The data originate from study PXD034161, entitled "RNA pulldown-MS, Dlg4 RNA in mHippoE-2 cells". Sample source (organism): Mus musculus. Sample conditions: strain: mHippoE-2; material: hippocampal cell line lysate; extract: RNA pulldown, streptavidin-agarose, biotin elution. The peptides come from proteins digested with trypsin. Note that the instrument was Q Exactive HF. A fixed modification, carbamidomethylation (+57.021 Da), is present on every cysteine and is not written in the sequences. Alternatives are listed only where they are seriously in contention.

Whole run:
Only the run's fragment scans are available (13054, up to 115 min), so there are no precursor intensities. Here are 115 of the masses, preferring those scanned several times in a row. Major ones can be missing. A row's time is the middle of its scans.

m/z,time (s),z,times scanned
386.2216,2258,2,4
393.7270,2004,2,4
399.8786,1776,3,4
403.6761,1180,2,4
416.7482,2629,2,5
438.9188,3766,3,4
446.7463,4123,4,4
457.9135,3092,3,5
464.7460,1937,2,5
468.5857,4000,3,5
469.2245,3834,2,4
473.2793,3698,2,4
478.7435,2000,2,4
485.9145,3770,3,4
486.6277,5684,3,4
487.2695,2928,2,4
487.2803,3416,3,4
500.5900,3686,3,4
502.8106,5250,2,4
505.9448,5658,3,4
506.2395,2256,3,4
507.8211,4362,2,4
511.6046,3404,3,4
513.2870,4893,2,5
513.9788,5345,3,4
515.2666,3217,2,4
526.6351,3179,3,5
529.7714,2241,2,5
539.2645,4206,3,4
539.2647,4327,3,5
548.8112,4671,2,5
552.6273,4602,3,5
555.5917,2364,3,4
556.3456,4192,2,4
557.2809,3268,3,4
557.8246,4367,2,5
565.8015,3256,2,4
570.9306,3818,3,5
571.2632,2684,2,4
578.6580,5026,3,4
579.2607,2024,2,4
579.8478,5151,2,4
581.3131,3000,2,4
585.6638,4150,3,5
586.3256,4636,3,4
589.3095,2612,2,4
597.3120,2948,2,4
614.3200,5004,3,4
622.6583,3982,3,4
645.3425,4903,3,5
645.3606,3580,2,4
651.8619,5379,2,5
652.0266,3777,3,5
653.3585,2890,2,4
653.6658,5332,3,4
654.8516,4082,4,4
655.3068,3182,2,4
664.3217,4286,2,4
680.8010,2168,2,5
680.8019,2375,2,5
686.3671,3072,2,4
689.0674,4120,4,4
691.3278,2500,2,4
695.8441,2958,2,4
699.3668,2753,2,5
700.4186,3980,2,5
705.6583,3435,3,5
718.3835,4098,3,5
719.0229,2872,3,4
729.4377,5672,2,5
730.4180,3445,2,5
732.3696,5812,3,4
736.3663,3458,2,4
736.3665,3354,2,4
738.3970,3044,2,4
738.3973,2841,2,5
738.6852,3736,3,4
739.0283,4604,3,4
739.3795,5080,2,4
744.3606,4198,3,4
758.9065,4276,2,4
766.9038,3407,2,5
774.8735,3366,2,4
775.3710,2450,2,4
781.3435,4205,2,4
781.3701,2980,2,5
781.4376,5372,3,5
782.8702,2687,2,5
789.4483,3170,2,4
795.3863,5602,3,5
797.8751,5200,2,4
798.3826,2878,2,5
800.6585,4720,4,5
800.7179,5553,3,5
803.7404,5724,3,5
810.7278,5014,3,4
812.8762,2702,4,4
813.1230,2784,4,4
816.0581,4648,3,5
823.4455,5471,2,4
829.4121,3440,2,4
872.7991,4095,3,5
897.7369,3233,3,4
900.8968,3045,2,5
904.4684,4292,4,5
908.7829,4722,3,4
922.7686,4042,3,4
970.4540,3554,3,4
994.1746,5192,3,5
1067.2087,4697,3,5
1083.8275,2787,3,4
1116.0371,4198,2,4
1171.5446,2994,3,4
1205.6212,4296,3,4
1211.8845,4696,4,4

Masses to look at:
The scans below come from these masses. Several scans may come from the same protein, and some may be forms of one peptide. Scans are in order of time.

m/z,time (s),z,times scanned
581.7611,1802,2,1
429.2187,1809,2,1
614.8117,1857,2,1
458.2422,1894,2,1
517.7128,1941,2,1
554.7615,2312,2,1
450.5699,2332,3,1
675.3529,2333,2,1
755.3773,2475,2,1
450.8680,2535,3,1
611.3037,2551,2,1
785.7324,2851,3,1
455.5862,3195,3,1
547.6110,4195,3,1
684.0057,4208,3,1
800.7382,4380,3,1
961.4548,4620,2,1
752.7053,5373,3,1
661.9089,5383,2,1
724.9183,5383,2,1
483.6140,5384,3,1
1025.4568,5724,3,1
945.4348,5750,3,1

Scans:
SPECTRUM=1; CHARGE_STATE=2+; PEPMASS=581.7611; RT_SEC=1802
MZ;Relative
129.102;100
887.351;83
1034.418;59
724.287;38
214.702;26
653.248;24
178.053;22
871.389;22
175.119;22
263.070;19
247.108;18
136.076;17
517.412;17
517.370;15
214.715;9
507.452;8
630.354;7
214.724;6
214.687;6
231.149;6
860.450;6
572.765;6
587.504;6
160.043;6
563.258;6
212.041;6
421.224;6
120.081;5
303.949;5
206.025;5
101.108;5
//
Fragment matches:
175.119 y1 +R
653.248 y5
724.287 y6 +A
887.351 y7 +Y
1034.418 y8 +F
421.224 b3-18
101.108 a1
120.081 Imm-F
136.076 Imm-Y
Best hit: KFYACSACR (confidence 99%)

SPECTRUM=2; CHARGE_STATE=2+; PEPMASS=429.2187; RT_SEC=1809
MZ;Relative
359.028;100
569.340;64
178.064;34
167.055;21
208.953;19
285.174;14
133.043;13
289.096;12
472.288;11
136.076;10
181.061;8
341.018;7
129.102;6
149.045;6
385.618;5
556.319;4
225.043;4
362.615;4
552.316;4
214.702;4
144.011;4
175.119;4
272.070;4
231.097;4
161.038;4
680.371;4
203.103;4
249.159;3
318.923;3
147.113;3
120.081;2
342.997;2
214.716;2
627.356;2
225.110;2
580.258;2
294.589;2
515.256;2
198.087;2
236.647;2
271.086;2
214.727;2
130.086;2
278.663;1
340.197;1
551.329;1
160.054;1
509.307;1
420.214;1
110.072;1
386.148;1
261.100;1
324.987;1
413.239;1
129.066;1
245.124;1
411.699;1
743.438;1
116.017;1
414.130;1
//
Fragment matches:
175.119 y1 +R
472.288 y4 +PLS
236.647 y4^2+
569.340 y5 +P
285.174 y5^2+
289.096 b2 +CQ
386.148 b3 +P
245.124 y2-17
551.329 y5-18
552.316 y5-17
680.371 y6-17
340.197 y6-18^2+
271.086 b2-18
272.070 b2-17
133.043 a1
261.100 a2
420.214 precursor-18^2+
Best hit: CQPPLSR (confidence 90%)

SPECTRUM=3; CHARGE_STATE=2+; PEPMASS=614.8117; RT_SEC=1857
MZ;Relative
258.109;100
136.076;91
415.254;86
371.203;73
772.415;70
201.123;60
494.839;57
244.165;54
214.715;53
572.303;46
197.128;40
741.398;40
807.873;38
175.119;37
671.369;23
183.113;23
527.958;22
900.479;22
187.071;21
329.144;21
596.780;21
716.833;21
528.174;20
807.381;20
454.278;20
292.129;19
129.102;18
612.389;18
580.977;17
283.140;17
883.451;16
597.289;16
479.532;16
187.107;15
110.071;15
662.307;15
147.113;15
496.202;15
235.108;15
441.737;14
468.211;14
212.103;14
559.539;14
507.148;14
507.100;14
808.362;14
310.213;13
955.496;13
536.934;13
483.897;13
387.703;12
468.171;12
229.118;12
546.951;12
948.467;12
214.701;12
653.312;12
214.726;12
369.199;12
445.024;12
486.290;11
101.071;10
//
Fragment matches:
147.113 y1 +K
244.165 y2 +P
572.303 y5 +AEQ
671.369 y6 +V
772.415 y7 +T
900.479 y8 +Q
187.071 b2 +AD
258.109 b3 +A
329.144 b4 +A
129.102 y1-18
883.451 y8-17
441.737 y8-18^2+
101.071 Imm-Q
Best hit: ADAAQTVAEQPK (confidence 99%)

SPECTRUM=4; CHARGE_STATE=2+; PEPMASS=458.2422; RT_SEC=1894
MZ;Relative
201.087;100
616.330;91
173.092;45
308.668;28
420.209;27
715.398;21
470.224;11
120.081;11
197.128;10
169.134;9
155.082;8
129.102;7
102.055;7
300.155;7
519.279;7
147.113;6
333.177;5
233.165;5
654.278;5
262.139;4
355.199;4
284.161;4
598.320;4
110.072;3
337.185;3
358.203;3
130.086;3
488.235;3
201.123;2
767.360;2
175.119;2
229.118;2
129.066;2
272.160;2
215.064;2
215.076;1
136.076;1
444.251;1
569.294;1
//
Fragment matches:
147.113 y1 +K
262.139 y2 +D
333.177 y3 +A
420.209 y4 +S
519.279 y5 +V
616.330 y6 +P
308.668 y6^2+
715.398 y7 +V
358.203 y7^2+
201.087 b2 +AE
300.155 b3 +V
129.102 y1-18
130.086 y1-17
598.320 y6-18
173.092 a2
272.160 a3
169.134 VP-28 internal
197.128 VP internal
201.123 EV-28 internal
229.118 EV internal
284.161 PVS internal
355.199 PVSA internal
470.224 PVSAD internal
102.055 Imm-E
Best hit: AEVPVSADK (confidence 99%)

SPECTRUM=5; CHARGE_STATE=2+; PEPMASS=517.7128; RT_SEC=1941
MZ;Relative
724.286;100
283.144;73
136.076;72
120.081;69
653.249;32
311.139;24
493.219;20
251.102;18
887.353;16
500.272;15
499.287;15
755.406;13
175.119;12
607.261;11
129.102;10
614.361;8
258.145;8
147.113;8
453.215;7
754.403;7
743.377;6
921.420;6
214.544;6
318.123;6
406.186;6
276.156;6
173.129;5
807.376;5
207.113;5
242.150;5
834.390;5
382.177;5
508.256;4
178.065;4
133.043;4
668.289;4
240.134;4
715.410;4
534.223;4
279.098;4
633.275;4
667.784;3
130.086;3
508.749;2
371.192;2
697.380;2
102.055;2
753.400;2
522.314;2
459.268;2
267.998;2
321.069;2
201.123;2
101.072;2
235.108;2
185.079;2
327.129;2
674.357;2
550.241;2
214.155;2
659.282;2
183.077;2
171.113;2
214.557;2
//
Against scan 1, this peptide measures about 128.10 Da lighter. Recurring here: that scan's y1, y5, y6 and y7.
Fragment matches:
175.119 y1 +R
406.186 y3 +AC
493.219 y4 +S
653.249 y5 +C
327.129 y5^2+
724.286 y6 +A
887.353 y7 +Y
311.139 b2 +FY
382.177 b3 +A
318.123 y2-17
283.144 a2
207.113 YA-28 internal
235.108 YA internal
120.081 Imm-F
133.043 Imm-C(cam)
136.076 Imm-Y
Best hit: FYACSACR (confidence 99%)

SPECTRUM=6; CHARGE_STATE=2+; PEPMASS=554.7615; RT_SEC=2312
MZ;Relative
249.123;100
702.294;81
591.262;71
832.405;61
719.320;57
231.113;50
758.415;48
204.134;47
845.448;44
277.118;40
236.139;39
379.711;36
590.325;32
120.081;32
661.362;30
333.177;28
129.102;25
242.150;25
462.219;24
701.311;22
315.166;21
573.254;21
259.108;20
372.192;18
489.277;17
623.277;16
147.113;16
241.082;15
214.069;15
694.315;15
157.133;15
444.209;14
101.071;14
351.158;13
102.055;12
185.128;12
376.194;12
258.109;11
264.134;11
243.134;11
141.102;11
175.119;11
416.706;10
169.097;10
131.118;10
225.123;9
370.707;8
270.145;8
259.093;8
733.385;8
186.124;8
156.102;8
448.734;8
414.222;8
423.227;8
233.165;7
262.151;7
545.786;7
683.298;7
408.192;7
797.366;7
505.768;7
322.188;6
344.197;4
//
Fragment matches:
147.113 y1 +K
204.134 y2 +G
333.177 y3 +E
462.219 y4 +E
591.262 y5 +E
719.320 y6 +Q
832.405 y7 +L
416.706 y7^2+
277.118 b2 +EF
129.102 y1-18
186.124 y2-18
315.166 y3-18
444.209 y4-18
573.254 y5-18
701.311 y6-18
702.294 y6-17
351.158 y6-18^2+
408.192 y7-17^2+
259.108 b2-18
372.192 b3-18
102.055 a1
249.123 a2
241.082 EE-18 internal
242.150 LQ internal
258.109 QE internal
259.093 EE internal
101.071 Imm-Q
120.081 Imm-F
Best hit: EFLQEEEGK (confidence 99%)

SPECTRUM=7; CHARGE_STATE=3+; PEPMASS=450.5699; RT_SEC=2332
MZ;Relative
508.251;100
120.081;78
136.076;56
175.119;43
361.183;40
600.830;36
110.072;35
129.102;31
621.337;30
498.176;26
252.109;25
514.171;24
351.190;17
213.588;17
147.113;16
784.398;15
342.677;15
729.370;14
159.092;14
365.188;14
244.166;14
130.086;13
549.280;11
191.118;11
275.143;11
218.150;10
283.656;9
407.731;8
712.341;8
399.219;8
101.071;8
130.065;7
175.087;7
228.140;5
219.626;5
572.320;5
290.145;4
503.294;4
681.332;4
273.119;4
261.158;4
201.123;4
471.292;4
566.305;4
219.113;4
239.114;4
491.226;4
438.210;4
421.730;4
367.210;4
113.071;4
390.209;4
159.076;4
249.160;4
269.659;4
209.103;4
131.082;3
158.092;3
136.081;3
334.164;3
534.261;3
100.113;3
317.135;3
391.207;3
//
Fragment matches:
175.119 y1 +R
290.145 y2 +D
361.183 y3 +A
508.251 y4 +F
621.337 y5 +L
784.398 y6 +Y
367.210 b3 +KTH
219.626 b4^2+ +A
566.305 b5 +Q
283.656 b5^2+
729.370 b6 +Y
365.188 b6^2+
421.730 b7^2+ +L
158.092 y1-17
273.119 y2-17
491.226 y4-17
549.280 b5-17
275.143 b5-17^2+
712.341 b6-17
191.118 FA-28 internal
209.103 HA internal
219.113 FA internal
239.114 TH internal
261.158 LF internal
438.210 THAQ internal
101.071 Imm-Q
110.072 Imm-H
120.081 Imm-F
136.076 Imm-Y
Best hit: KTHAQYLFADR (confidence 99%)

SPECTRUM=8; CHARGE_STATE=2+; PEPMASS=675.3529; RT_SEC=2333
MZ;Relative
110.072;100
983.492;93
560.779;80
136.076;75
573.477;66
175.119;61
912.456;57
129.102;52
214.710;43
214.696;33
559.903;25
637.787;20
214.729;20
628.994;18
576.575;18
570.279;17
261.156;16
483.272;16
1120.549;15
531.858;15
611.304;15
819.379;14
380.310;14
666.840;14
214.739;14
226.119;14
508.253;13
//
Fragment matches:
175.119 y1 +R
508.253 y4 +FAD
912.456 y7 +QYL
983.492 y8 +A
1120.549 y9 +H
560.779 y9^2+
611.304 y10^2+ +T
666.840 precursor-17^2+
110.072 Imm-H
136.076 Imm-Y
Best hit: KTHAQYLFADR (confidence 99%)

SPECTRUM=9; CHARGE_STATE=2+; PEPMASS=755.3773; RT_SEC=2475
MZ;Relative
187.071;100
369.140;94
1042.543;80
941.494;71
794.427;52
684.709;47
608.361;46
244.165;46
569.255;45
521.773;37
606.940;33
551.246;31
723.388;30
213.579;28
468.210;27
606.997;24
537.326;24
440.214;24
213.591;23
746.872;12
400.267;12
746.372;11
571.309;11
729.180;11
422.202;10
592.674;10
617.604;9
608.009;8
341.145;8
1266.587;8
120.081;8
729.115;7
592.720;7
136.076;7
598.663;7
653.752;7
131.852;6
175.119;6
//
Fragment matches:
244.165 y2 +PK
400.267 y3 +R
537.326 y4 +H
608.361 y5 +A
723.388 y6 +D
794.427 y7 +A
941.494 y8 +F
1042.543 y9 +T
521.773 y9^2+
571.309 y10^2+ +V
369.140 b4
468.210 b5 +V
569.255 b6 +T
1266.587 b12
551.246 b6-18
341.145 a4
440.214 a5
746.372 precursor-18^2+
187.071 GE internal
120.081 Imm-F
746.872 precursor-18^2+ iso1
Best hit: (-17.03)-QAGEVTFADAHRPK (confidence 99%)

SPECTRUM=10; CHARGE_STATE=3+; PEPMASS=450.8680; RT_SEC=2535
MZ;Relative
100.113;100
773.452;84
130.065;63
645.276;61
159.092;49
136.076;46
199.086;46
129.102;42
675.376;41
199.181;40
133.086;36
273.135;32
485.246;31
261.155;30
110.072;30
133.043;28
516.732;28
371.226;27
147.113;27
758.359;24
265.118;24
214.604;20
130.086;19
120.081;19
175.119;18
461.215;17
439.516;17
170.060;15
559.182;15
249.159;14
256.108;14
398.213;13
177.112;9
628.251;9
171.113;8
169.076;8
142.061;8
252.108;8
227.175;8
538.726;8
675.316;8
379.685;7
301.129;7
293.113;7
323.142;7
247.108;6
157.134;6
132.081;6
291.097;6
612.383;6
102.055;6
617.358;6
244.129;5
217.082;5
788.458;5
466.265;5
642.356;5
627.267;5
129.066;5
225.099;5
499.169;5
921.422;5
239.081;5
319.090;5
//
Fragment matches:
147.113 y1 +K
261.155 y2 +N
398.213 y3 +H
485.246 y4 +S
645.276 y5 +C
323.142 y5^2+
758.359 y6 +L
379.685 y6^2+
921.422 y7 +Y
461.215 y7^2+
301.129 b2 +NW
129.102 y1-18
130.086 y1-17
244.129 y2-17
627.267 y5-18
628.251 y5-17
516.732 y8-18^2+
273.135 a2
499.169 CSHN internal
102.055 Imm-E
110.072 Imm-H
133.043 Imm-C(cam)
136.076 Imm-Y
159.092 Imm-W
Best hit: NWEYLCSHNK (confidence 99%)

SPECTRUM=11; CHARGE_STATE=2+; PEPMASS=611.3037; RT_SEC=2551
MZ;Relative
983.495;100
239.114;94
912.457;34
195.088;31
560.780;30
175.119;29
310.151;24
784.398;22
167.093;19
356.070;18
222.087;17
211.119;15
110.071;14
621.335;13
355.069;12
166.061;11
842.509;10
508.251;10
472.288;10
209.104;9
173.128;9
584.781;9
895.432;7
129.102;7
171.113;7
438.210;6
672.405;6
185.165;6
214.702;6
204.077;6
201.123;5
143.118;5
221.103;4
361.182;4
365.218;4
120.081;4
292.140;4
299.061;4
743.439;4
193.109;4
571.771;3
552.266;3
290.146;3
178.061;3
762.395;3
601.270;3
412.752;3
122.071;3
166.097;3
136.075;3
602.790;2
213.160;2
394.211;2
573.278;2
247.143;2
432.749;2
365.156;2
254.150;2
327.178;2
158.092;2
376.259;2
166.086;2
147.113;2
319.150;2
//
Relative to scan 7, this peptide measures about 128.10 Da lighter. Recurring here: scan 7's y1, y2, y3, y4, y5 and y6. Moved by the same mass: scan 7's b3 to 239.114 (b2 here), b5 to 438.210 (b4 here), b6 to 601.270 (b5 here).
Fragment matches:
175.119 y1 +R
290.146 y2 +D
361.182 y3 +A
508.251 y4 +F
621.335 y5 +L
784.398 y6 +Y
912.457 y7 +Q
983.495 y8 +A
560.780 y9^2+ +H
239.114 b2 +TH
310.151 b3 +A
438.210 b4 +Q
601.270 b5 +Y
158.092 y1-17
895.432 y7-17
552.266 y9-17^2+
221.103 b2-18
292.140 b3-18
211.119 a2
573.278 a5
602.790 precursor-17^2+
209.104 HA internal
110.071 Imm-H
120.081 Imm-F
136.075 Imm-Y
Best hit: THAQYLFADR (confidence 99%)

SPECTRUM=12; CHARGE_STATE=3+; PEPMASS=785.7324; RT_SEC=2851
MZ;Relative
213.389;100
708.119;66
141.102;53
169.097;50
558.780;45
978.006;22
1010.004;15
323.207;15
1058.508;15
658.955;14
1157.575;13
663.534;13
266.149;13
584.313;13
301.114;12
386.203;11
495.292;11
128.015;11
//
Fragment matches:
558.780 y10^2+
1010.004 y19^2+
169.097 b2 +AP
266.149 b3 +P
978.006 y19-64^2+
141.102 a2
323.207 PPK internal
Best hit: APPAPPKPEPGEAPGVAQCM(+15.99)PLK (confidence 60%); alternatively other (confidence 40%)

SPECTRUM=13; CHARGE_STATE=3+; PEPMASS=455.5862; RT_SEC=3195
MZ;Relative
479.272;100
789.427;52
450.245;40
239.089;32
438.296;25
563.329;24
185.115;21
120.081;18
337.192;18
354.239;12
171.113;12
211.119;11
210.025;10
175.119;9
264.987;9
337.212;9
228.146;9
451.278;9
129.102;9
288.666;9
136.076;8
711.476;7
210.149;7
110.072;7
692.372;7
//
Fragment matches:
175.119 y1 +R
450.245 y4 +GAF
563.329 y5 +L
692.372 y6 +E
789.427 y7 +P
228.146 b2 +AR
479.272 b5 +PPG
288.666 b6^2+ +P
337.192 b7^2+ +P
211.119 b2-17
451.278 a5
171.113 LG internal
120.081 Imm-F
Best hit: ARPPGPPELGAFR (confidence 99%)

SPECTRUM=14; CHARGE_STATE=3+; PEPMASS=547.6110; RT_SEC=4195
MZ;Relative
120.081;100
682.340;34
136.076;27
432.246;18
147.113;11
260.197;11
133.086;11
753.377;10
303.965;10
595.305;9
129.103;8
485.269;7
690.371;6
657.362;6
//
Fragment matches:
147.113 y1 +K
260.197 y2 +L
432.246 y4 +GD
595.305 y5 +Y
682.340 y6 +S
753.377 y7 +A
129.103 y1-18
120.081 Imm-F
136.076 Imm-Y
Best hit: LNEGVVEFASYGDLK (confidence 90%)

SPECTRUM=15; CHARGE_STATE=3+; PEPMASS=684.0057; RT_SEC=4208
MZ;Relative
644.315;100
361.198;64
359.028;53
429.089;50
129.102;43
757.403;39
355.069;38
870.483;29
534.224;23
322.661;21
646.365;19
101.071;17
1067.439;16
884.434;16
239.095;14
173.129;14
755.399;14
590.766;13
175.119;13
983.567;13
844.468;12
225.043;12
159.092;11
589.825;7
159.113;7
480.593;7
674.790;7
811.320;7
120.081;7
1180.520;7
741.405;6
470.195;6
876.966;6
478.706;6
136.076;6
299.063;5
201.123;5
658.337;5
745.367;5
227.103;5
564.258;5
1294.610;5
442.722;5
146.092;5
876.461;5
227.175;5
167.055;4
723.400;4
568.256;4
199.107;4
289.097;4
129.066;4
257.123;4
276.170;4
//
Fragment matches:
175.119 y1 +R
361.198 y2 +W
644.315 y5 +PAD
322.661 y5^2+
757.403 y6 +L
870.483 y7 +L
983.567 y8 +L
276.170 b2 +KF
564.258 b4 +CQ
811.320 b6 +SC
470.195 b7^2+ +Q
1067.439 b8 +Q
534.224 b8^2+
1180.520 b9 +L
590.766 b9^2+
227.175 LL internal
257.123 QQ internal
289.097 CQ internal
101.071 Imm-Q
120.081 Imm-F
159.092 Imm-W
Best hit: KFCQSCQQLLLPADWR (confidence 99%)

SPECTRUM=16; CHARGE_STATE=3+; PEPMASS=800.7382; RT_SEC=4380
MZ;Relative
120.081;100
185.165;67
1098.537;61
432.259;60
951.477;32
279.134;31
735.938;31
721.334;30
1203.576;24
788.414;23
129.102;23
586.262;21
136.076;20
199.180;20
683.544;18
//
Fragment matches:
788.414 y7
951.477 y8 +Y
1098.537 y9 +F
432.259 b4
1203.576 b11
129.102 y1-18
586.262 PNM(+15.99)QV internal
120.081 Imm-F
136.076 Imm-Y
Best hit: KGFVPNM(+15.99)QVEGVFYVNDALEK (confidence 90%)

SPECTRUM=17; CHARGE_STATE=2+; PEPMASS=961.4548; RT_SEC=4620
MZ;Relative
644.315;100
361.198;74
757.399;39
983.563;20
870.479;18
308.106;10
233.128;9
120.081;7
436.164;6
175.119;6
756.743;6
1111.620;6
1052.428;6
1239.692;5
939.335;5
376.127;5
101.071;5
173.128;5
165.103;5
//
Relative to scan 15, the neutral mass is about 128.10 Da lighter. Shared peaks include scan 15's y1, y2, y5, y6, y7 and y8. Shifted by that mass: scan 15's b4 to 436.164 (b3 here), b8 to 939.335 (b7 here), b9 to 1052.428 (b8 here).
Fragment matches:
175.119 y1 +R
361.198 y2 +W
644.315 y5 +PAD
757.399 y6 +L
870.479 y7 +L
983.563 y8 +L
1111.620 y9 +Q
1239.692 y10 +Q
308.106 b2 +FC
436.164 b3 +Q
939.335 b7
1052.428 b8 +L
376.127 CQS internal
101.071 Imm-Q
120.081 Imm-F
Best hit: FCQSCQQLLLPADWR (confidence 99%)

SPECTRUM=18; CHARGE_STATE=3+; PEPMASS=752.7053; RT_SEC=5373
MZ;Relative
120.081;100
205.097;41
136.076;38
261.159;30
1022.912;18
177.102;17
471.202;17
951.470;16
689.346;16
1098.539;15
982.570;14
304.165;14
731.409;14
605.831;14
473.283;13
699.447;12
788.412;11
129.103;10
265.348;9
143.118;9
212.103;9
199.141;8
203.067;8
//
Against scan 16, the neutral mass is about 144.10 Da lighter. The peaks in common include that scan's y7, y8 and y9.
Fragment matches:
689.346 y6
788.412 y7 +V
951.470 y8 +Y
1098.539 y9 +F
205.097 b2 +GF
304.165 b3 +V
129.103 y1-18
177.102 a2
212.103 PN internal
471.202 PNMQ internal
120.081 Imm-F
136.076 Imm-Y
Best hit: GFVPNMQVEGVFYVNDALEK (confidence 90%)

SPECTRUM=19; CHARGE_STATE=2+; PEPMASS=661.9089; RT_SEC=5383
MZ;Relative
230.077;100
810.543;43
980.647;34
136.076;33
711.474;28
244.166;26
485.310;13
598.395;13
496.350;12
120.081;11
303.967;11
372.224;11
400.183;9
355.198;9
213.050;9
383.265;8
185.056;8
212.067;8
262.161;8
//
Fragment matches:
244.166 y2 +PK
372.224 y3 +Q
485.310 y4 +L
598.395 y5 +L
711.474 y6 +L
810.543 y7 +V
980.647 y9 +GL
230.077 b2 +DN
400.183 b4 +IG
355.198 y3-17
212.067 b2-18
213.050 b2-17
383.265 IGLV internal
Best hit: DNIGLVLLLQPK (confidence 99%)

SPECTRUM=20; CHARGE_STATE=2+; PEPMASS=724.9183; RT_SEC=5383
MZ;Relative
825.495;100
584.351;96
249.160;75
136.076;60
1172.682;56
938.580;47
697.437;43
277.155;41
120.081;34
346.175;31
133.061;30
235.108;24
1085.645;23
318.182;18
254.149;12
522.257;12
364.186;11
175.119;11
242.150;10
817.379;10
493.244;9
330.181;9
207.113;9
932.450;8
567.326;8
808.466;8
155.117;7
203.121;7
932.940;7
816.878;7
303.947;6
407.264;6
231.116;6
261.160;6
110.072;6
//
Fragment matches:
175.119 y1 +R
584.351 y5
697.437 y6 +L
825.495 y7 +Q
938.580 y8 +I
1085.645 y9 +F
1172.682 y10 +S
277.155 b2 +YL
364.186 b3 +S
567.326 y5-17
808.466 y7-17
346.175 b3-18
493.244 b4-18
249.160 a2
207.113 SF-28 internal
235.108 SF internal
242.150 IQ internal
261.160 FI internal
120.081 Imm-F
136.076 Imm-Y
Best hit: YLSFIQLPLAQR (confidence 99%)

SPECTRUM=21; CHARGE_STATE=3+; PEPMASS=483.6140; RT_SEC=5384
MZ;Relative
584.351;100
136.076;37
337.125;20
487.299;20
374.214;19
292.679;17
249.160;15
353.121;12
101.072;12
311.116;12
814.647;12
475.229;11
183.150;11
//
Fragment matches:
374.214 y3 +AQR
487.299 y4 +L
584.351 y5 +P
292.679 y5^2+
249.160 a2
101.072 Imm-Q
136.076 Imm-Y
Best hit: YLSFIQLPLAQR (confidence 90%)

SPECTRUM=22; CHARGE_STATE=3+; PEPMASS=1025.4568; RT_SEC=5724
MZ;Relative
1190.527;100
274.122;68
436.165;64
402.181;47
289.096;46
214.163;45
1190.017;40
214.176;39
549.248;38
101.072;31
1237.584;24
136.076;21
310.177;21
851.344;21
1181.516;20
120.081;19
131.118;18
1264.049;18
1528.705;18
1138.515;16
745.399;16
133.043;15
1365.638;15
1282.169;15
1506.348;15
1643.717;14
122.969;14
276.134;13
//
Fragment matches:
310.177 y2 +YK
745.399 y6
1138.515 y9 +DYD
1237.584 y10 +V
1365.638 y11 +Q
1528.705 y12 +Y
1190.017 y19^2+
274.122 b2 +IC
402.181 b3 +Q
549.248 b4 +F
1181.516 y19-17^2+
276.134 QF internal
289.096 CQ internal
436.165 CQF internal
101.072 Imm-Q
120.081 Imm-F
133.043 Imm-C(cam)
136.076 Imm-Y
1190.527 y19^2+ iso1
Best hit: ICQFFPSFCMLDYQVDYDNHALYK (confidence 90%)

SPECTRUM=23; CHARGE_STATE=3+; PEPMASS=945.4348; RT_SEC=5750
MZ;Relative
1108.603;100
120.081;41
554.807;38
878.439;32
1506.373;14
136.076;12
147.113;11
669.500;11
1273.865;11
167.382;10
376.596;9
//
Fragment matches:
147.113 y1 +K
1108.603 y10
554.807 y10^2+
120.081 Imm-F
136.076 Imm-Y
Best hit: DGSSCPIVMCGDFNSVPGSPLYSFIK (confidence 60%); alternatively other (confidence 40%)

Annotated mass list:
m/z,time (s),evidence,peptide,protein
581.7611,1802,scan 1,KFYACSACR,Zcchc4
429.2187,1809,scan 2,CQPPLSR,Zcchc4
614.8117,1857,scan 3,ADAAQTVAEQPK,Gtse1
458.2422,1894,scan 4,AEVPVSADK,Angel2
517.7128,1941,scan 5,FYACSACR,Zcchc4
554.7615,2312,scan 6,EFLQEEEGK,Zcchc4
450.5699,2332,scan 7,KTHAQYLFADR,Zcchc4
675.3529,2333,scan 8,KTHAQYLFADR,Zcchc4
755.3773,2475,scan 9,(-17.03)-QAGEVTFADAHRPK,Srsf5
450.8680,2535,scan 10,NWEYLCSHNK,Angel2
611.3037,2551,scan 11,THAQYLFADR,Zcchc4
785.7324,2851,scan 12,APPAPPKPEPGEAPGVAQCM(+15.99)PLK (uncertain),"Erf, if the peptide is right"
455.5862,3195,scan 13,ARPPGPPELGAFR,Erf
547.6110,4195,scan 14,LNEGVVEFASYGDLK,Srsf5
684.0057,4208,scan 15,KFCQSCQQLLLPADWR,Zcchc4
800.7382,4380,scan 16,KGFVPNM(+15.99)QVEGVFYVNDALEK,Rtcb
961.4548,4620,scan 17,FCQSCQQLLLPADWR,Zcchc4
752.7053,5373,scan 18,GFVPNMQVEGVFYVNDALEK,Rtcb
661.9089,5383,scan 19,DNIGLVLLLQPK,Angel2
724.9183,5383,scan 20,YLSFIQLPLAQR,Zcchc4
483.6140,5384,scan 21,YLSFIQLPLAQR,Zcchc4
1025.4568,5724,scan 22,ICQFFPSFCMLDYQVDYDNHALYK,Zcchc4
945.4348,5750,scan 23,DGSSCPIVMCGDFNSVPGSPLYSFIK (uncertain),"Angel2, if the peptide is right"

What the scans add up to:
- Scans 1, 2, 5, 6, 7, 8, 11, 15, 17, 20, 21 and 22: 10 peptides of rRNA N(6)-adenosine-methyltransferase ZCCHC4 (Zcchc4, Q8BKW4). These scans cover residues 59-67, 97-103, 110-137, 167-177, 259-267 and 322-345 of its 512 residues.
- Scans 4, 10 and 19: 3 peptides of Protein angel homolog 2 (Angel2, Q8K1C0). These scans cover residues 134-143, 284-295 and 432-440 of its 544 residues. Scan 23 may belong here too.
- Scans 9 and 14: 2 peptides of Serine/arginine-rich splicing factor 5 (Srsf5, O35326). These scans cover residues 130-158 of its 269 residues.
- Scans 16 and 18: 2 peptides of RNA-splicing ligase RtcB homolog (Rtcb, Q99LF4). These scans cover residues 24-44 of its 505 residues.